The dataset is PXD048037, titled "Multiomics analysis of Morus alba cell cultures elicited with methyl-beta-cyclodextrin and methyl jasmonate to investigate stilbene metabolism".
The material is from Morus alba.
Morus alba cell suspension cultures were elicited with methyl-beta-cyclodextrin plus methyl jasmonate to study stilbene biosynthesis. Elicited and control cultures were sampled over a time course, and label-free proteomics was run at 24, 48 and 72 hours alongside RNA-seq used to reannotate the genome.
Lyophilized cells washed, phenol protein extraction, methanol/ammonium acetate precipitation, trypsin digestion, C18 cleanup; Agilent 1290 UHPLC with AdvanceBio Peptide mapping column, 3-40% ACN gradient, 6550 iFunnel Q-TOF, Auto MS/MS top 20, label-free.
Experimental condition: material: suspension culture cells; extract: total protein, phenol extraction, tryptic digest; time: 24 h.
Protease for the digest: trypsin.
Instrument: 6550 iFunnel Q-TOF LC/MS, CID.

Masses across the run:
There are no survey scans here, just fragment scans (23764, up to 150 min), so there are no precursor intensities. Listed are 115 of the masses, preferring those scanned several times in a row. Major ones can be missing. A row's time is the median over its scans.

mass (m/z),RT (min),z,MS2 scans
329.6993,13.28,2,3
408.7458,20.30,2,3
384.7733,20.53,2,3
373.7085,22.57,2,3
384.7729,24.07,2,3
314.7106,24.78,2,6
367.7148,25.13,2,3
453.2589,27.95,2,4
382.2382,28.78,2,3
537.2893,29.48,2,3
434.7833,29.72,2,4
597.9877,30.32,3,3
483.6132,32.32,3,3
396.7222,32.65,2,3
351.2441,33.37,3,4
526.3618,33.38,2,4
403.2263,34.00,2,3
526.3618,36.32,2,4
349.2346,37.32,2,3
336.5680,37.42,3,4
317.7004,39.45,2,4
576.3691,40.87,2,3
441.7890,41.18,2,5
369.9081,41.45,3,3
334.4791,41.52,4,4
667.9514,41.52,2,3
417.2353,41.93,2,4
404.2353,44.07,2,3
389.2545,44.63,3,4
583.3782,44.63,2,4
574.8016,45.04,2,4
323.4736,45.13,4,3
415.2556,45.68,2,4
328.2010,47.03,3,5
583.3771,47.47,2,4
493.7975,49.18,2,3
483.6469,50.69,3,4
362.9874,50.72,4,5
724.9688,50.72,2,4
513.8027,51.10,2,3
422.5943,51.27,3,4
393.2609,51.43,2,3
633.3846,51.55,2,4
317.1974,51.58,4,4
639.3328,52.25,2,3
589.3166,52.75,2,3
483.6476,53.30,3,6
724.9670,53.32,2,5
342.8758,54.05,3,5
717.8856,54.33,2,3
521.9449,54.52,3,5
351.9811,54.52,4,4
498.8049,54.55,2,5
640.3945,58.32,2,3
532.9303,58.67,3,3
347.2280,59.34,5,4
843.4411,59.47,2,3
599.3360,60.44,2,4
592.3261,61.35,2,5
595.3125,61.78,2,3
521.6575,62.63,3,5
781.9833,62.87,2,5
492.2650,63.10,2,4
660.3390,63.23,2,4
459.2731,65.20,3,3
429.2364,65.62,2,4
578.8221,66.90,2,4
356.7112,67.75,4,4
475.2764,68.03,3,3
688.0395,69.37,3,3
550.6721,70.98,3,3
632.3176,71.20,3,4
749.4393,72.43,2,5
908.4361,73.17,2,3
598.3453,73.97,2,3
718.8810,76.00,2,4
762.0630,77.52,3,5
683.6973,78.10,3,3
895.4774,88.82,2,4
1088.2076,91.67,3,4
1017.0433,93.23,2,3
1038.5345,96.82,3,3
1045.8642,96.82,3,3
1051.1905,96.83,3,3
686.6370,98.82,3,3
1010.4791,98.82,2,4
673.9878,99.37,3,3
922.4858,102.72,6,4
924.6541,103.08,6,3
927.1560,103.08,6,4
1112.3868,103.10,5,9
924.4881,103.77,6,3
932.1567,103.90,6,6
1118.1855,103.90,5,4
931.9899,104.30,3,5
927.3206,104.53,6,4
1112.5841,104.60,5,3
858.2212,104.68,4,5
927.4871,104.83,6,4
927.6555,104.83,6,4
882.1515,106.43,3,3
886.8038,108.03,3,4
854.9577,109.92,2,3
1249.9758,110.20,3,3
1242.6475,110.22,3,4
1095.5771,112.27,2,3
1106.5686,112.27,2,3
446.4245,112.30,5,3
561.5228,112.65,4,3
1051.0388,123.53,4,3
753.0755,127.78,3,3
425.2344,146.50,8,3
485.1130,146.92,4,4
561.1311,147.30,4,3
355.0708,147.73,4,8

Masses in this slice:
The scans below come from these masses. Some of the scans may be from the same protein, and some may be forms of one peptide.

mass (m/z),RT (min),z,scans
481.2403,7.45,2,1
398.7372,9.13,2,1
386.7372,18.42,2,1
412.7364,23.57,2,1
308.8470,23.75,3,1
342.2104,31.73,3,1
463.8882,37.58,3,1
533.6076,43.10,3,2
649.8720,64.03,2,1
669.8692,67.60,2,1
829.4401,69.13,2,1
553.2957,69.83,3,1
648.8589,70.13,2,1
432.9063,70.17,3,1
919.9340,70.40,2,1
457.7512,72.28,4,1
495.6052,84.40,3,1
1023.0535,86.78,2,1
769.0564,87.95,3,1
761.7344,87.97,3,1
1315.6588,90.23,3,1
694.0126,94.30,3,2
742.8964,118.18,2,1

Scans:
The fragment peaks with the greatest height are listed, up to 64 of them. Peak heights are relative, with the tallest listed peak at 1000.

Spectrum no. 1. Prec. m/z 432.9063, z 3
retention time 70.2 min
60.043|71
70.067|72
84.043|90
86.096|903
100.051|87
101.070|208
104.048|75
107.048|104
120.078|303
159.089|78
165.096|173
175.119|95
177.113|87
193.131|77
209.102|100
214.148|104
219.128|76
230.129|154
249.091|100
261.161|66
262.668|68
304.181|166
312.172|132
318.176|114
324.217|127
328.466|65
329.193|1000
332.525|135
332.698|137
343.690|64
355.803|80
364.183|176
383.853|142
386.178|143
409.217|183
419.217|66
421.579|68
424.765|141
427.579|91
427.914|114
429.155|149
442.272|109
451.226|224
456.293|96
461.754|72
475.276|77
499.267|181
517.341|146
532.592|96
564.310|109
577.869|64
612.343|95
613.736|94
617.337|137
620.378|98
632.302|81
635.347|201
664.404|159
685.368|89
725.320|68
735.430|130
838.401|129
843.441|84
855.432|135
What each peak is:
m/z 70.067: imm. P
m/z 86.096: imm. L/I
m/z 101.070: imm. Q
m/z 159.089: imm. W
m/z 175.119: y1
m/z 230.129: a2
m/z 312.172: y3-NH3
m/z 329.193: y3
m/z 386.178: b3
m/z 442.272: y4
m/z 499.267: b4
m/z 612.343: b5
m/z 685.368: y6
m/z 838.401: b7-NH3
m/z 855.432: b7
Top hit: AWQILDQIPGR
Estimated probability: 98%

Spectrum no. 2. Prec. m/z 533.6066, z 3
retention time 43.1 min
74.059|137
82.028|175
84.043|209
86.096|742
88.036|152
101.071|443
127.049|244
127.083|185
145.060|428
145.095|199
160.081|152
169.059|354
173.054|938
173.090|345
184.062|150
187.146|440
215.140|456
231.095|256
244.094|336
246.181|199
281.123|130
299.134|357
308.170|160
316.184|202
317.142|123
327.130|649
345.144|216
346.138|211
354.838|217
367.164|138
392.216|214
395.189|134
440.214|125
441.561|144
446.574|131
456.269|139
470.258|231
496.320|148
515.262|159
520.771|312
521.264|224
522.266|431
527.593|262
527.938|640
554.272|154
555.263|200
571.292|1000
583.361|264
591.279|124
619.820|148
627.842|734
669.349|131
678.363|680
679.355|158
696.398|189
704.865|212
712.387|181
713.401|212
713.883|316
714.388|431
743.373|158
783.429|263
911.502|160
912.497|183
What each peak is:
m/z 74.059: y1++
m/z 84.043: imm. E-H2O
m/z 86.096: imm. L/I
m/z 145.060: a2
m/z 173.054: b2
m/z 173.090: internal AT
m/z 187.146: internal TL-CO
m/z 215.140: internal TL
m/z 231.095: internal TE
m/z 244.094: b3
m/z 246.181: y2
m/z 316.184: internal TLT
m/z 317.142: a4
m/z 327.130: b4-H2O
m/z 345.144: b4
m/z 392.216: y7++
m/z 440.214: b5-H2O
m/z 496.320: y4
m/z 520.771: y10++
m/z 527.593: p-H2O+++
m/z 527.938: p-NH3+++
m/z 571.292: y11++
m/z 583.361: y5
m/z 627.842: y12++
m/z 669.349: y13-H2O++
m/z 678.363: y13++
m/z 704.865: y14-H2O++
m/z 712.387: y6
m/z 713.883: y14++
m/z 714.388: y14++ isotope
m/z 783.429: y7
m/z 911.502: y9
Top hit: GDATLTEGAAESLHVK
Estimated probability: 75%

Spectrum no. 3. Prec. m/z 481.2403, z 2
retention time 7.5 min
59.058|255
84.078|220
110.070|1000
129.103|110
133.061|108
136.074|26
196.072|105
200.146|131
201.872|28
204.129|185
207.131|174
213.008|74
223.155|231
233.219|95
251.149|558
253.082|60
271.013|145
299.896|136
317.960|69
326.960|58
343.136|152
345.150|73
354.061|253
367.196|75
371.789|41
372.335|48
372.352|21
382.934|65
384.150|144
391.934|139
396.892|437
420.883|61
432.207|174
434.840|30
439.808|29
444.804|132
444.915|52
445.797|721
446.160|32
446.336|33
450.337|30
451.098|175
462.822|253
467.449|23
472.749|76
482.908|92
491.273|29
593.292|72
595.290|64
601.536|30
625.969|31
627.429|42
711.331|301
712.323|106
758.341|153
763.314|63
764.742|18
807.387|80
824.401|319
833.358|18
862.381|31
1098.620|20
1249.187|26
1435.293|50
What each peak is:
m/z 110.070: imm. H
m/z 129.103: y1-H2O
m/z 136.074: imm. Y
m/z 223.155: a2
m/z 251.149: b2
m/z 367.196: y3
m/z 595.290: b5
m/z 711.331: y6
m/z 758.341: b6
m/z 807.387: y7-NH3
m/z 824.401: y7
Top hit: HLSEQYGK
Estimated probability: 95%

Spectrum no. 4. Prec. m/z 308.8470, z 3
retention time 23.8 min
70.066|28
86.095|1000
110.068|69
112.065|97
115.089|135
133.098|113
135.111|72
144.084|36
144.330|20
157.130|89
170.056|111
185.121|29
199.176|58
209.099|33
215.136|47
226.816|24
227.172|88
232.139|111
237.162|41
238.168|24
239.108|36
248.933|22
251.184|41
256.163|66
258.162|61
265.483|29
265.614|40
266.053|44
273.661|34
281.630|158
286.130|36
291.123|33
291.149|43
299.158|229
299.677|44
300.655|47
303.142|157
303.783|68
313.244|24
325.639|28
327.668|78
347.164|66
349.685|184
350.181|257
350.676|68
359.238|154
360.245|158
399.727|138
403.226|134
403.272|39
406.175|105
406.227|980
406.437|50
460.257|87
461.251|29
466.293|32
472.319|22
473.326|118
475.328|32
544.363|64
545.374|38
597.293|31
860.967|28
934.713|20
What each peak is:
m/z 86.095: imm. L/I
m/z 227.172: b2
m/z 232.139: y2
m/z 299.158: y5++
m/z 347.164: y3
m/z 349.685: y6++
m/z 406.227: y7++
m/z 460.257: y4
Top hit: ILTHLDGR
Estimated probability: 99%

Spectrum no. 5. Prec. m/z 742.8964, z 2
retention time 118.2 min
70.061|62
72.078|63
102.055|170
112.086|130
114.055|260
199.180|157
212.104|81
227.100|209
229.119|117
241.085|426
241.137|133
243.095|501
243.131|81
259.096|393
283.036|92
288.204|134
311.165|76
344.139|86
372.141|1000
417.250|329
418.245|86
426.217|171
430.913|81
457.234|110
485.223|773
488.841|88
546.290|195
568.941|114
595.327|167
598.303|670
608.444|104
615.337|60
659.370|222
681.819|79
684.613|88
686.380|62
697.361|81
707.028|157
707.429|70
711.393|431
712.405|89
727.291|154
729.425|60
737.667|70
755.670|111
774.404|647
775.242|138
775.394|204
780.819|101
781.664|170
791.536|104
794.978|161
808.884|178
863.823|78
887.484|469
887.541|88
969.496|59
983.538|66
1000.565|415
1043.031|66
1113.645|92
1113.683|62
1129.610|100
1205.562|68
What each peak is:
m/z 102.055: imm. E
m/z 112.086: imm. R-NH3
m/z 114.055: b1
m/z 229.119: internal LD
m/z 243.095: b2
m/z 288.204: y2
m/z 344.139: a3
m/z 372.141: b3
m/z 417.250: y3
m/z 485.223: b4
m/z 546.290: y4
m/z 598.303: b5
m/z 659.370: y5
m/z 686.380: y11++
m/z 711.393: b6
m/z 774.404: y6
m/z 887.484: y7
m/z 983.538: y8-NH3
m/z 1000.565: y8
m/z 1113.645: y9
Top hit: [Acetyl]-AEELLLDLEELR
Estimated probability: 99%

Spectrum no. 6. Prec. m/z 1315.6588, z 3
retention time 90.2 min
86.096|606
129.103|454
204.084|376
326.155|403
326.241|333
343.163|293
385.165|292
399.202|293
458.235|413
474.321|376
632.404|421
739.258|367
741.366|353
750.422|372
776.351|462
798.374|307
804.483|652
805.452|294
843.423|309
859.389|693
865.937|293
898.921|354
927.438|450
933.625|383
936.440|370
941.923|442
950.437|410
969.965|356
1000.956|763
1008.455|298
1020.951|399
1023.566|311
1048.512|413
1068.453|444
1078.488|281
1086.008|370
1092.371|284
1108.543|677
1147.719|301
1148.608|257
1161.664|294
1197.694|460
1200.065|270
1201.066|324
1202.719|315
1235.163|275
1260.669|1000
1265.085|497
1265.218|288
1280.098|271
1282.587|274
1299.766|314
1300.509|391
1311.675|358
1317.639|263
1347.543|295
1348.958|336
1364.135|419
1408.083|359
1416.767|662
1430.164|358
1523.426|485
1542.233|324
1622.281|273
What each peak is:
m/z 86.096: imm. L/I
m/z 129.103: y1-H2O
m/z 326.241: b3
m/z 458.235: internal GWTI
m/z 474.321: y4
m/z 632.404: y6
m/z 804.483: y8
m/z 865.937: y17++
m/z 941.923: b18-NH3++
m/z 950.437: b18++
m/z 1000.956: b19++
m/z 1023.566: y20++
m/z 1048.512: b20-H2O++
m/z 1148.608: b12
m/z 1201.066: b22++
m/z 1260.669: y13
m/z 1265.085: b23++
m/z 1311.675: b13
m/z 1317.639: y25++
m/z 1416.767: y15
Top hit: ILVAGSHADNLGYQC[Carbamidomethyl]GGWTITWQGVGGNDITAGTTILK
Estimated probability: 90%

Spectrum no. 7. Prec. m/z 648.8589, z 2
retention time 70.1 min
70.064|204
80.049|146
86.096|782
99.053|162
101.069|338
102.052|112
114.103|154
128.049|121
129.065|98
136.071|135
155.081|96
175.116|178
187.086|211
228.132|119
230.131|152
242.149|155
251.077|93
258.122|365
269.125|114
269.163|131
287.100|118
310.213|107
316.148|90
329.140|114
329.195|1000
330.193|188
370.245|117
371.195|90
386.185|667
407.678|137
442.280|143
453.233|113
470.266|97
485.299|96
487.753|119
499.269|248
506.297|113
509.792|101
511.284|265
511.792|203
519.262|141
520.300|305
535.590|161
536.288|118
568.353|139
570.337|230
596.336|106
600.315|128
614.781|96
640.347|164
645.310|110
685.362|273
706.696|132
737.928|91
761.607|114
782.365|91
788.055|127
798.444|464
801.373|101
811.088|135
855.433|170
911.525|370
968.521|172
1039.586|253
The same neutral mass as scan 1, at another charge and at about the same time. The peaks in common include that scan's b3, b4, b7, y1, y3, y4 and y6.
What each peak is:
m/z 70.064: imm. P
m/z 86.096: imm. L/I
m/z 101.069: imm. Q
m/z 155.081: internal PG
m/z 175.116: y1
m/z 230.131: a2
m/z 242.149: internal QI
m/z 258.122: b2
m/z 329.195: y3
m/z 386.185: b3
m/z 442.280: y4
m/z 499.269: b4
m/z 511.284: y9-H2O++
m/z 511.792: y9-NH3++
m/z 520.300: y9++
m/z 570.337: y5
m/z 640.347: p-NH3++
m/z 685.362: y6
m/z 798.444: y7
m/z 855.433: b7
m/z 911.525: y8
m/z 968.521: b8
m/z 1039.586: y9
Top hit: AWQILDQIPGR
Estimated probability: 99%

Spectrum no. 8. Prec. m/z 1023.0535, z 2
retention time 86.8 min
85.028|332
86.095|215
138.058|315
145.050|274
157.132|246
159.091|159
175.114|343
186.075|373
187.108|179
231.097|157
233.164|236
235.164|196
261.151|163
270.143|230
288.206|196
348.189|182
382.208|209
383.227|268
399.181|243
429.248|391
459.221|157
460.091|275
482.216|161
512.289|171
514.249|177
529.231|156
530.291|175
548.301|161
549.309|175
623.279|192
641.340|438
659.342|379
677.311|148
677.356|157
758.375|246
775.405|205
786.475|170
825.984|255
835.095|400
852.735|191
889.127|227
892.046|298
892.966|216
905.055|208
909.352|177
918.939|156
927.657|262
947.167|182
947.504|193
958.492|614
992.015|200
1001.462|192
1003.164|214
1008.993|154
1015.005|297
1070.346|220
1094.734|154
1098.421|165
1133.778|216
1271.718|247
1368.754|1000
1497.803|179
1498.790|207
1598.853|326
What each peak is:
m/z 86.095: imm. L/I
m/z 233.164: a2
m/z 288.206: y2
m/z 348.189: b3
m/z 429.248: b4-H2O
m/z 530.291: b5-H2O
m/z 548.301: b5
m/z 659.342: b6-H2O
m/z 677.356: b6
m/z 892.966: y17++
m/z 958.492: y9
m/z 1271.718: y12
m/z 1368.754: y13
m/z 1497.803: y14
m/z 1598.853: y15
Top hit: FLSVTEPSLLGDAGQLEIR
Estimated probability: 90%

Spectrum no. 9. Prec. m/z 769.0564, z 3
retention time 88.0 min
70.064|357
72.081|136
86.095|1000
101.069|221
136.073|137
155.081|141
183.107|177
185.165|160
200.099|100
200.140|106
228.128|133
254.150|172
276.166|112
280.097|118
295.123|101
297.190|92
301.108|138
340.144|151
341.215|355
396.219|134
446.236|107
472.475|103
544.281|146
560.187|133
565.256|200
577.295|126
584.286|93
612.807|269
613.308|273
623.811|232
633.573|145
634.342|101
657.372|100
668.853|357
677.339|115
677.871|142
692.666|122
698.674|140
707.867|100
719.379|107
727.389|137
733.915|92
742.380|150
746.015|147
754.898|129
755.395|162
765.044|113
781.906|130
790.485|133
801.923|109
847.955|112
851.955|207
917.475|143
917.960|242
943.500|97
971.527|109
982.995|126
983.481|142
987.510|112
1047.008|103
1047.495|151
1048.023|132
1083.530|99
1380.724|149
What each peak is: none
Top hit: no peptide assigned

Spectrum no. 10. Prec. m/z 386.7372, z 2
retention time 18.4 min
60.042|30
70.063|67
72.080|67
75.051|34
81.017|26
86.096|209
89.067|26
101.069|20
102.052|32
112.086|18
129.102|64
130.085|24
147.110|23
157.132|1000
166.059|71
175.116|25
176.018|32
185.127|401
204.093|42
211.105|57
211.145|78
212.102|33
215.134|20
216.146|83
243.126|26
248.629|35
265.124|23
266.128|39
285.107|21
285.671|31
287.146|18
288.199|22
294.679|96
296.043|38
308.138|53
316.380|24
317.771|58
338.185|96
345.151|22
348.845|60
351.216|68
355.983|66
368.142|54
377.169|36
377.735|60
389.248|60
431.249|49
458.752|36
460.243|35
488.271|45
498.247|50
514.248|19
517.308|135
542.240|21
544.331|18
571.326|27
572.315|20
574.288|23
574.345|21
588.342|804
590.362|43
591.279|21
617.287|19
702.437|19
What each peak is:
m/z 86.096: imm. L/I
m/z 101.069: imm. Q
m/z 112.086: imm. R-NH3
m/z 157.132: a2
m/z 175.116: y1
m/z 185.127: b2
m/z 285.671: y5-H2O++
m/z 288.199: y2
m/z 294.679: y5++
m/z 351.216: y6++
m/z 377.735: p-H2O++
m/z 389.248: y3
m/z 517.308: y4
m/z 571.326: y5-NH3
m/z 588.342: y5
Top hit: AIAQTIR
Estimated probability: 99%

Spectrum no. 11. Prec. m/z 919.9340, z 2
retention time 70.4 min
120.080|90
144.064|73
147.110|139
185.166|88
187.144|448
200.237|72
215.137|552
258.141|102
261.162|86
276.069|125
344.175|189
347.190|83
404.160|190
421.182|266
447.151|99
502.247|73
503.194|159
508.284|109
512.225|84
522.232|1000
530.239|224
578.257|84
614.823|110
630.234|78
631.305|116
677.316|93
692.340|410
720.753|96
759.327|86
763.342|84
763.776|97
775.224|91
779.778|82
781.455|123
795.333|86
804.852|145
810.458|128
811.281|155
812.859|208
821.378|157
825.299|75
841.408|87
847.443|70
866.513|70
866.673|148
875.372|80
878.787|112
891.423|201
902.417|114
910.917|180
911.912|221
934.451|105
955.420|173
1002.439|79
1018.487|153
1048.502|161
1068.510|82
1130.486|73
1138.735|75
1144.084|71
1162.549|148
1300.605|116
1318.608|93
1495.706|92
What each peak is:
m/z 120.080: imm. F
m/z 147.110: y1
m/z 187.144: a2
m/z 215.137: b2
m/z 344.175: b3
m/z 404.160: y3-NH3
m/z 421.182: y3
m/z 502.247: a5
m/z 512.225: b5-H2O
m/z 522.232: y4
m/z 530.239: b5
m/z 677.316: b6
m/z 692.340: y6
m/z 812.859: y14++
m/z 821.378: y7
m/z 910.917: p-H2O++
m/z 934.451: y8
m/z 1018.487: b9
m/z 1048.502: y9
m/z 1130.486: b10-NH3
m/z 1162.549: y10
m/z 1300.605: b12-NH3
m/z 1495.706: y13
Top hit: TLEDAFNNLEGITC[Carbamidomethyl]NK
Estimated probability: 99%

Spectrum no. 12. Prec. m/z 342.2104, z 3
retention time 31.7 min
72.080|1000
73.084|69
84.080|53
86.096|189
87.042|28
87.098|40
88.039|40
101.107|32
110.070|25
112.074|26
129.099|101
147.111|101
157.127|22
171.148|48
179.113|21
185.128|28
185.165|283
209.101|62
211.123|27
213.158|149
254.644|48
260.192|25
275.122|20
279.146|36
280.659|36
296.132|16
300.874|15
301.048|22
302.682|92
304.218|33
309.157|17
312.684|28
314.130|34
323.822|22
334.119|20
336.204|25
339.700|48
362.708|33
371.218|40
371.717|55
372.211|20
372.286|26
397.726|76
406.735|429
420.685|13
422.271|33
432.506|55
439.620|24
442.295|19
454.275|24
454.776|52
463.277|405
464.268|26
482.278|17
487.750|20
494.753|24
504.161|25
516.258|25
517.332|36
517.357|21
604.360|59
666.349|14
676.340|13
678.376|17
What each peak is:
m/z 72.080: imm. V
m/z 73.084: imm. V isotope
m/z 84.080: imm. K-NH3
m/z 86.096: imm. L/I
m/z 87.098: imm. L/I isotope
m/z 101.107: imm. K
m/z 110.070: imm. H
m/z 129.099: y1-H2O
m/z 147.111: y1
m/z 185.128: internal LA
m/z 185.165: a2
m/z 209.101: internal AH
m/z 213.158: b2
m/z 254.644: b5++
m/z 260.192: y2
m/z 296.132: internal AHS
m/z 302.682: y6++
m/z 336.204: p-H2O+++
m/z 339.700: b7++
m/z 362.708: y7-NH3++
m/z 371.218: y7++
m/z 397.726: y8-H2O++
m/z 406.735: y8++
m/z 442.295: y4-H2O
m/z 454.275: y9-H2O++
m/z 463.277: y9++
m/z 517.332: y5
m/z 604.360: y6
m/z 678.376: b7
Top hit: VLAHSGLSLK
Estimated probability: 99%

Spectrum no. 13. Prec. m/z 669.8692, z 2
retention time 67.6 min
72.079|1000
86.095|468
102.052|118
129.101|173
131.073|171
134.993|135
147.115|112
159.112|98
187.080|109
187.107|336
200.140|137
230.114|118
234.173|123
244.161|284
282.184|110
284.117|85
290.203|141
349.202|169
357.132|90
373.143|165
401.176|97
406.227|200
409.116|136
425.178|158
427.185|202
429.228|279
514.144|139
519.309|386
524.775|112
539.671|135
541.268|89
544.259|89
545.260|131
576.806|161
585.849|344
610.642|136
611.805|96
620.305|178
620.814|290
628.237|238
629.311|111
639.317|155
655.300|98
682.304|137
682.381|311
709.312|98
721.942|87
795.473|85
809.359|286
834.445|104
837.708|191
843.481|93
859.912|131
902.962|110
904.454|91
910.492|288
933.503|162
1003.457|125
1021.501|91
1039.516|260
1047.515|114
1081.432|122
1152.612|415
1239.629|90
What each peak is:
m/z 72.079: imm. V
m/z 86.095: imm. L/I
m/z 129.101: y1-H2O
m/z 147.115: y1
m/z 159.112: a2
m/z 187.107: b2
m/z 282.184: b3-H2O
m/z 349.202: y3
m/z 406.227: y4
m/z 429.228: b4
m/z 519.309: y5
m/z 544.259: b5
m/z 576.806: y10++
m/z 611.805: y11-NH3++
m/z 682.381: y6
m/z 795.473: y7
m/z 910.492: y8
m/z 933.503: b8
m/z 1021.501: y9-H2O
m/z 1039.516: y9
m/z 1152.612: y10
m/z 1239.629: y11
Top hit: VSLEDLYLGTTK
Estimated probability: 90%

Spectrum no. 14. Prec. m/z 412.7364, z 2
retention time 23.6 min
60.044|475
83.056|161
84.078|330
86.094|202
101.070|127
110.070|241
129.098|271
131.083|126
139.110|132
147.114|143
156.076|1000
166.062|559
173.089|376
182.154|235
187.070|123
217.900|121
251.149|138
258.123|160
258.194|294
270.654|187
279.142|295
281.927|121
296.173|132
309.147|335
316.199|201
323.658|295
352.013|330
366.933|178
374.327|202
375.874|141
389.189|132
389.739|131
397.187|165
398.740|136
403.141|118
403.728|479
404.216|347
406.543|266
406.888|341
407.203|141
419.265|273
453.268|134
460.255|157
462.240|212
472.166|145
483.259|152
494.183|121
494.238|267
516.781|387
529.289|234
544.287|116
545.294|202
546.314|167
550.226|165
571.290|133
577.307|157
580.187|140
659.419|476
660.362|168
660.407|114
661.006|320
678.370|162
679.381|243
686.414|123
What each peak is:
m/z 60.044: imm. S
m/z 86.094: imm. L/I
m/z 101.070: imm. Q
m/z 110.070: imm. H
m/z 147.114: y1
m/z 166.062: b1
m/z 251.149: a2
m/z 279.142: b2
m/z 389.189: b3-H2O
m/z 403.728: p-H2O++
m/z 404.216: p-NH3++
m/z 407.203: b3
m/z 494.238: b4
m/z 529.289: y5-NH3
m/z 546.314: y5
m/z 659.419: y6
m/z 678.370: b6
Top hit: [Formyl]-HLQSIAK
Estimated probability: 85%

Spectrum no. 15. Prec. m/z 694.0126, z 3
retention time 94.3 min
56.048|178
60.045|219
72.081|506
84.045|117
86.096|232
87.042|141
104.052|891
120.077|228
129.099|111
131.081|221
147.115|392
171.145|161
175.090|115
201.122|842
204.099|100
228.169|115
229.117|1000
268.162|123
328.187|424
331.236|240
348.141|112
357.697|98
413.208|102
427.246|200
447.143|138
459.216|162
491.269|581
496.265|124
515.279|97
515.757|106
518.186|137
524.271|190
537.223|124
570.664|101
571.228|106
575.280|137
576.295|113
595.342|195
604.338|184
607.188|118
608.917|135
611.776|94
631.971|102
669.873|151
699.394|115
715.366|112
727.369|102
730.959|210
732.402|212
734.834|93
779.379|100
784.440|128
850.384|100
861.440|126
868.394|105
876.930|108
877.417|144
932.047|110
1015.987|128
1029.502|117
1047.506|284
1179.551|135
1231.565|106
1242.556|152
What each peak is:
m/z 60.045: imm. S
m/z 72.081: imm. V
m/z 84.045: imm. E-H2O
m/z 86.096: imm. L/I
m/z 104.052: imm. M
m/z 147.115: y1
m/z 201.122: a2
m/z 229.117: b2
m/z 328.187: b3
m/z 331.236: y3
m/z 491.269: y4
m/z 515.757: y9-NH3++
m/z 595.342: b6-H2O
m/z 604.338: y5
m/z 732.402: y6
m/z 861.440: y7
m/z 868.394: y16-NH3++
m/z 876.930: y16++
m/z 1029.502: y9-H2O
m/z 1047.506: y9
m/z 1231.565: y11-H2O
Top hit: DLVVSVMSAMGEEQIC[Carbamidomethyl]ALK
Estimated probability: 99%

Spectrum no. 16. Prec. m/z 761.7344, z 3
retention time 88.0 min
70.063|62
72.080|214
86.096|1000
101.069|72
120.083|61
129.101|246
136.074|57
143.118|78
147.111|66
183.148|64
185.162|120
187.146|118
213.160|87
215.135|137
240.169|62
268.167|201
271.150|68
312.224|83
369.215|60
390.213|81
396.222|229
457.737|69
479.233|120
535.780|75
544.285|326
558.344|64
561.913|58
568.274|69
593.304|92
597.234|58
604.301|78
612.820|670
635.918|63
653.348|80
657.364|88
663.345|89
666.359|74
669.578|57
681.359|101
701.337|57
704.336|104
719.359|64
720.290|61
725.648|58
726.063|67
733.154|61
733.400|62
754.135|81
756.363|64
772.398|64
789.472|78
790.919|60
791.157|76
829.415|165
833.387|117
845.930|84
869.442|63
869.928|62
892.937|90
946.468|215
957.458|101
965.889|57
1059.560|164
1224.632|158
What each peak is:
m/z 70.063: imm. P
m/z 72.080: imm. V
m/z 86.096: imm. L/I
m/z 185.162: a2
m/z 213.160: b2
m/z 268.167: internal IPG
m/z 396.222: internal PGLQ
m/z 479.233: y9++
m/z 535.780: y10++
m/z 544.285: y5
m/z 568.274: internal PGLQGD
m/z 604.301: y12-NH3++
m/z 612.820: y12++
m/z 657.364: y6
m/z 704.336: b6
m/z 772.398: y7
m/z 829.415: y8
m/z 833.387: b7
m/z 946.468: b8
m/z 957.458: y9
m/z 1059.560: b9
m/z 1224.632: y12
Top hit: IVQMMTEIIPGLQGDLPANSR
Estimated probability: 99%

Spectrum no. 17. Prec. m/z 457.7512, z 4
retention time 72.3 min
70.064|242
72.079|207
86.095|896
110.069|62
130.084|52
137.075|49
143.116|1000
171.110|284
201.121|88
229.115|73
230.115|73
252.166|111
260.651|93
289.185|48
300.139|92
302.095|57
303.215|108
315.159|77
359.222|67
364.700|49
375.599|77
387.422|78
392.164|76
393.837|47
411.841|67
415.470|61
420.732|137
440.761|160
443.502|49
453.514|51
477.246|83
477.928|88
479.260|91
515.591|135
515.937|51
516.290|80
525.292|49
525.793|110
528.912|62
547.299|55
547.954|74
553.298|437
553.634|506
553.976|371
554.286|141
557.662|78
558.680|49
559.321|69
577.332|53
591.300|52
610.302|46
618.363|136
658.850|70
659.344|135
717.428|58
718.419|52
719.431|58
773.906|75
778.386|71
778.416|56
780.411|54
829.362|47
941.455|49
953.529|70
What each peak is:
m/z 70.064: imm. P
m/z 72.079: imm. V
m/z 86.095: imm. L/I
m/z 110.069: imm. H
m/z 130.084: y1-NH3
m/z 143.116: a2
m/z 171.110: b2
m/z 252.166: y4++
m/z 300.139: internal MPA
m/z 303.215: y2
m/z 359.222: y6++
m/z 479.260: internal LDIH
m/z 515.591: y13+++
m/z 516.290: y9-NH3++
m/z 553.298: y14+++
m/z 553.634: y14+++ isotope
m/z 618.363: y5
m/z 658.850: y11++
m/z 717.428: y6
m/z 780.411: b7
Top hit: GLLDIHMPAYVDSIRK
Estimated probability: 99%

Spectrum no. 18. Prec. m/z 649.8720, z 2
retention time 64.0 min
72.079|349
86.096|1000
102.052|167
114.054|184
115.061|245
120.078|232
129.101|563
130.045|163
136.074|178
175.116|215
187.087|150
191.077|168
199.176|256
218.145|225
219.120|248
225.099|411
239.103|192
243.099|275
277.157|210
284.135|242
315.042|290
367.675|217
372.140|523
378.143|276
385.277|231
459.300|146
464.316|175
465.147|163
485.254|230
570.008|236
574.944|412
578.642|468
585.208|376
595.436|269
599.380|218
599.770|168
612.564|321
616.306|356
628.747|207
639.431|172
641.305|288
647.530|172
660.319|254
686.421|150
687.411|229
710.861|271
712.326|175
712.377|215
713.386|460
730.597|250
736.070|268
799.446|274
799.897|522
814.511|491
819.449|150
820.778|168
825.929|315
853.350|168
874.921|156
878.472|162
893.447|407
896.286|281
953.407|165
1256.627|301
What each peak is:
m/z 72.079: imm. V
m/z 86.096: imm. L/I
m/z 114.054: b1
m/z 175.116: y1
m/z 243.099: b2
m/z 372.140: b3
m/z 686.421: y6
m/z 712.377: b6
m/z 814.511: y7
Top hit: [Acetyl]-AEELKVEIIGR
Estimated probability: 99%

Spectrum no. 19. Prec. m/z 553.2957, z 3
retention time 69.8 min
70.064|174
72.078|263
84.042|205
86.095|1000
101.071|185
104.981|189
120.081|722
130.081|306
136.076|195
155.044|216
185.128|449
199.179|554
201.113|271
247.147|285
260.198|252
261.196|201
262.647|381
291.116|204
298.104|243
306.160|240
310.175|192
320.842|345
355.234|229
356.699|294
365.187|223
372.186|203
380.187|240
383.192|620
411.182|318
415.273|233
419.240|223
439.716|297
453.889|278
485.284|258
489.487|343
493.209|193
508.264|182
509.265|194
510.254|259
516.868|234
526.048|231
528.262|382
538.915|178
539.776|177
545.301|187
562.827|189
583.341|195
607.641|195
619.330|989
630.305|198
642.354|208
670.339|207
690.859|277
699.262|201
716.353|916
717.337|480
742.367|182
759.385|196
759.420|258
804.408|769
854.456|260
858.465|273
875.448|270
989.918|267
What each peak is:
m/z 70.064: imm. P
m/z 72.078: imm. V
m/z 86.095: imm. L/I
m/z 101.071: imm. Q
m/z 260.198: y2
m/z 298.104: b3-H2O
m/z 310.175: y5++
m/z 355.234: internal VIAA
m/z 411.182: b4-H2O
m/z 509.265: y10++
m/z 510.254: b5-H2O
m/z 528.262: b5
m/z 619.330: y5
m/z 804.408: y7
m/z 854.456: b9
m/z 875.448: y8
Top hit: EADIVIAAAGQPMMIK
Estimated probability: 90%

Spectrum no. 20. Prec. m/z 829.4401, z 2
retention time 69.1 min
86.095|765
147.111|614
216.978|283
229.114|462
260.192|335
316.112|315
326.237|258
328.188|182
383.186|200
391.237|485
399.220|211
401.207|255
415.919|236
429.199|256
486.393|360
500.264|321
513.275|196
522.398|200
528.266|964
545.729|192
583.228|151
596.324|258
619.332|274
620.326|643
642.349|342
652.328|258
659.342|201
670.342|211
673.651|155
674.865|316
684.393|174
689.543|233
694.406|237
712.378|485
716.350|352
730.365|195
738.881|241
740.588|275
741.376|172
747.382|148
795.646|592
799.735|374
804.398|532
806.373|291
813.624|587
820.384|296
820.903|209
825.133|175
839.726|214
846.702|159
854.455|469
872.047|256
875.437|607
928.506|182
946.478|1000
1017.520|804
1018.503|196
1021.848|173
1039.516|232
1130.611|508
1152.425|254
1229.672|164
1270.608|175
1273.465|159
Same neutral mass as scan 19, at another charge. Shared peaks include scan 19's b5, b9, y2, y5, y7 and y8.
What each peak is:
m/z 86.095: imm. L/I
m/z 147.111: y1
m/z 260.192: y2
m/z 316.112: b3
m/z 391.237: y3
m/z 399.220: internal ADIV
m/z 429.199: b4
m/z 500.264: a5
m/z 528.266: b5
m/z 619.332: y5
m/z 712.378: b7
m/z 730.365: y6-NH3
m/z 747.382: y6
m/z 804.398: y7
m/z 820.903: p-NH3++
m/z 854.455: b9
m/z 875.437: y8
m/z 946.478: y9
m/z 1017.520: y10
m/z 1039.516: b11
m/z 1130.611: y11
m/z 1229.672: y12
Top hit: EADIVIAAAGQPMMIK
Estimated probability: 95%

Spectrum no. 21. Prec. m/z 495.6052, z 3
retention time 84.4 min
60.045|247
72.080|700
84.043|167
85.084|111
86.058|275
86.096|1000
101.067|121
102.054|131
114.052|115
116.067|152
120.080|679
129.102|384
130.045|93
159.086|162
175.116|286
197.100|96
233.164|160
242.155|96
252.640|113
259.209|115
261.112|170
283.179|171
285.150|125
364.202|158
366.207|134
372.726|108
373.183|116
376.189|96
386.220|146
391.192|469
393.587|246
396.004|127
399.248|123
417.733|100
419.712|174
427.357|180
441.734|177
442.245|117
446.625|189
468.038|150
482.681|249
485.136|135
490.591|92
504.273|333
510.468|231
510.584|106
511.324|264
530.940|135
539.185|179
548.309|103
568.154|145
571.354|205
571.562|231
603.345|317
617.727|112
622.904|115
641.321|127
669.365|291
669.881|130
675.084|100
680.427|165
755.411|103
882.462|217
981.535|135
What each peak is:
m/z 60.045: imm. S
m/z 72.080: imm. V
m/z 84.043: imm. E-H2O
m/z 86.096: imm. L/I
m/z 102.054: imm. E
m/z 120.080: imm. F
m/z 175.116: y1
m/z 252.640: y4++
m/z 366.207: y6++
m/z 373.183: y3-H2O
m/z 391.192: y3
m/z 441.734: b7++
m/z 504.273: y4
m/z 603.345: y5
m/z 641.321: b5
m/z 669.365: y11++
m/z 882.462: b7
m/z 981.535: b8
Top hit: FGWHLLQVLSER
Estimated probability: 99%

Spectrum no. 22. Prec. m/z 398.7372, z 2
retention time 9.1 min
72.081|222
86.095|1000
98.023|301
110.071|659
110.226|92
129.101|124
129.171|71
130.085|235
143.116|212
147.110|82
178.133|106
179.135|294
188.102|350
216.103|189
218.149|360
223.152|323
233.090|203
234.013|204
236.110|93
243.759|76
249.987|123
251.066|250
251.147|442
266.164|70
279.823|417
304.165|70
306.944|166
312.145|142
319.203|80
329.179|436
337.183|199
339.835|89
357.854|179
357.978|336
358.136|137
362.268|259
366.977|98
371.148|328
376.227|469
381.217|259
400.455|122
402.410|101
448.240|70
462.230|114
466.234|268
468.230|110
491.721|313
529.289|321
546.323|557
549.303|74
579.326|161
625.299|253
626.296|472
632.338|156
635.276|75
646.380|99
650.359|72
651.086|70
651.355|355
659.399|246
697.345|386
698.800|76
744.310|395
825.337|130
Compared with scan 14, the neutral mass is about 28.00 Da lighter. Shared peaks include scan 14's y1 and y5. Moved by the same mass: that scan's b2 to 251.147, b4 to 466.234, b6 to 650.359.
What each peak is:
m/z 86.095: imm. L/I
m/z 110.071: imm. H
m/z 129.101: y1-H2O
m/z 130.085: y1-NH3
m/z 147.110: y1
m/z 218.149: y2
m/z 223.152: a2
m/z 251.147: b2
m/z 329.179: internal LQS
m/z 466.234: b4
m/z 529.289: y5-NH3
m/z 546.323: y5
m/z 579.326: b5
m/z 632.338: b6-H2O
m/z 650.359: b6
m/z 659.399: y6
Top hit: HLQSIAK
Estimated probability: 95%

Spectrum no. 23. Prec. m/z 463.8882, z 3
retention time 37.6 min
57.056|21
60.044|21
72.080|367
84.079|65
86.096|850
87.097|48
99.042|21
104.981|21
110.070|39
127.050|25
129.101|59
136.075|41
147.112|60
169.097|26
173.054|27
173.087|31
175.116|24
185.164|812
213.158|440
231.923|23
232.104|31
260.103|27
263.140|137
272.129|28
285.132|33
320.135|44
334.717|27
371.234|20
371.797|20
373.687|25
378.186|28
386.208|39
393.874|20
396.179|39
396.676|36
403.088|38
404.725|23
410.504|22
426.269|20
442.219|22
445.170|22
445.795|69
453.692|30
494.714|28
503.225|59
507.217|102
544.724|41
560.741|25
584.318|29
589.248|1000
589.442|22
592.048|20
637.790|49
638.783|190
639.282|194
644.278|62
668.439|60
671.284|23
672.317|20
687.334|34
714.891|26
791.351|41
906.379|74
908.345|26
What each peak is:
m/z 72.080: imm. V
m/z 86.096: imm. L/I
m/z 87.097: imm. L/I isotope
m/z 110.070: imm. H
m/z 129.101: y1-H2O
m/z 147.112: y1
m/z 173.054: internal GD
m/z 185.164: a2
m/z 213.158: b2
m/z 285.132: internal FH
m/z 378.186: y3
m/z 396.179: y6++
m/z 442.219: b8++
m/z 445.170: y7-NH3++
m/z 453.692: y7++
m/z 494.714: y8-NH3++
m/z 503.225: y8++
m/z 507.217: y4
m/z 560.741: y9++
m/z 589.248: y10++
m/z 638.783: y11++
m/z 639.282: y11++ isotope
m/z 644.278: y5
m/z 791.351: y6
m/z 906.379: y7
Top hit: LVGDVDFHEAC[Carbamidomethyl]K
Estimated probability: 99%

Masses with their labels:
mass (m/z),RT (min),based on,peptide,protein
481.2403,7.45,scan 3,HLSEQYGK,Bifunctional protein FolD (W9R8B6)
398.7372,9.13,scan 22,HLQSIAK,Calcyclin-binding protein (W9S6M3)
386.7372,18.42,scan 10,AIAQTIR,Bifunctional protein FolD (W9R8B6)
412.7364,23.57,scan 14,[Formyl]-HLQSIAK,Calcyclin-binding protein (W9S6M3)
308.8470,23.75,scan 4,ILTHLDGR,DnaJ-like protein (W9QKT3)
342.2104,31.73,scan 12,VLAHSGLSLK,phosphoribosylformylglycinamidine cyclo-ligase (W9R3S0)
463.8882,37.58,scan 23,LVGDVDFHEAC[Carbamidomethyl]K,Bifunctional protein FolD (W9R8B6)
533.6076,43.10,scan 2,GDATLTEGAAESLHVK (uncertain),-
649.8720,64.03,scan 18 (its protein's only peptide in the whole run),[Acetyl]-AEELKVEIIGR,Salutaridinol 7-O-acetyltransferase (W9QMU4) (rests on one peptide)
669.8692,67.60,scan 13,VSLEDLYLGTTK,a variant or close relative of DnaJ-like protein (W9QKT3)
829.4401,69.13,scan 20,EADIVIAAAGQPMMIK,Bifunctional protein FolD (W9R8B6)
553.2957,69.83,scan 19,EADIVIAAAGQPMMIK,Bifunctional protein FolD (W9R8B6)
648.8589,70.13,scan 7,AWQILDQIPGR,alanine transaminase (W9RA79)
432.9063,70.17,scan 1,AWQILDQIPGR,alanine transaminase (W9RA79)
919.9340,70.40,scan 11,TLEDAFNNLEGITC[Carbamidomethyl]NK,alanine transaminase (W9RA79)
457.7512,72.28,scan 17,GLLDIHMPAYVDSIRK,beta-glucosidase (W9RE06)
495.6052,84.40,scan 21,FGWHLLQVLSER,Chaperone surA (W9RAX5)
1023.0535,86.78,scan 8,FLSVTEPSLLGDAGQLEIR,Endoplasmin-like protein (W9QZ15)
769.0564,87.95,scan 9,unassigned,-
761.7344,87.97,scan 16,IVQMMTEIIPGLQGDLPANSR,beta-glucosidase (W9RE06)
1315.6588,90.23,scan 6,ILVAGSHADNLGYQC[Carbamidomethyl]GGWTITWQGVGGNDITAGTTILK,beta-glucosidase (W9RE06)
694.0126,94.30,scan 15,DLVVSVMSAMGEEQIC[Carbamidomethyl]ALK,Eukaryotic translation initiation factor 5A (W9S3D3)
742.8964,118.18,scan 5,[Acetyl]-AEELLLDLEELR,Calcyclin-binding protein (W9S6M3)

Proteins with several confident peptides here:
- Scans 1, 7 and 11: 2 peptides of alanine transaminase (L484_017993, W9RA79, Morus notabilis). These scans cover residues 152-162 and 432-447 of its 537 residues.
- Scans 3, 10, 19, 20 and 23: 4 peptides of Bifunctional protein FolD (L484_009083, W9R8B6, Morus notabilis). These scans cover residues 18-24, 33-40, 175-190 and 219-230 of its 264 residues.
- Scans 4 and 13: 2 peptides of DnaJ-like protein (L484_012593, W9QKT3, Morus notabilis) or of its close relatives.
- Scans 5, 14 and 22: 2 peptides of Calcyclin-binding protein (L484_021659, W9S6M3, Morus notabilis). These scans cover residues 2-20 of its 217 residues.
- Scans 6, 16 and 17: 3 peptides of beta-glucosidase (L484_009351, W9RE06, Morus notabilis). These scans cover residues 186-206, 246-261 and 429-466 of its 620 residues.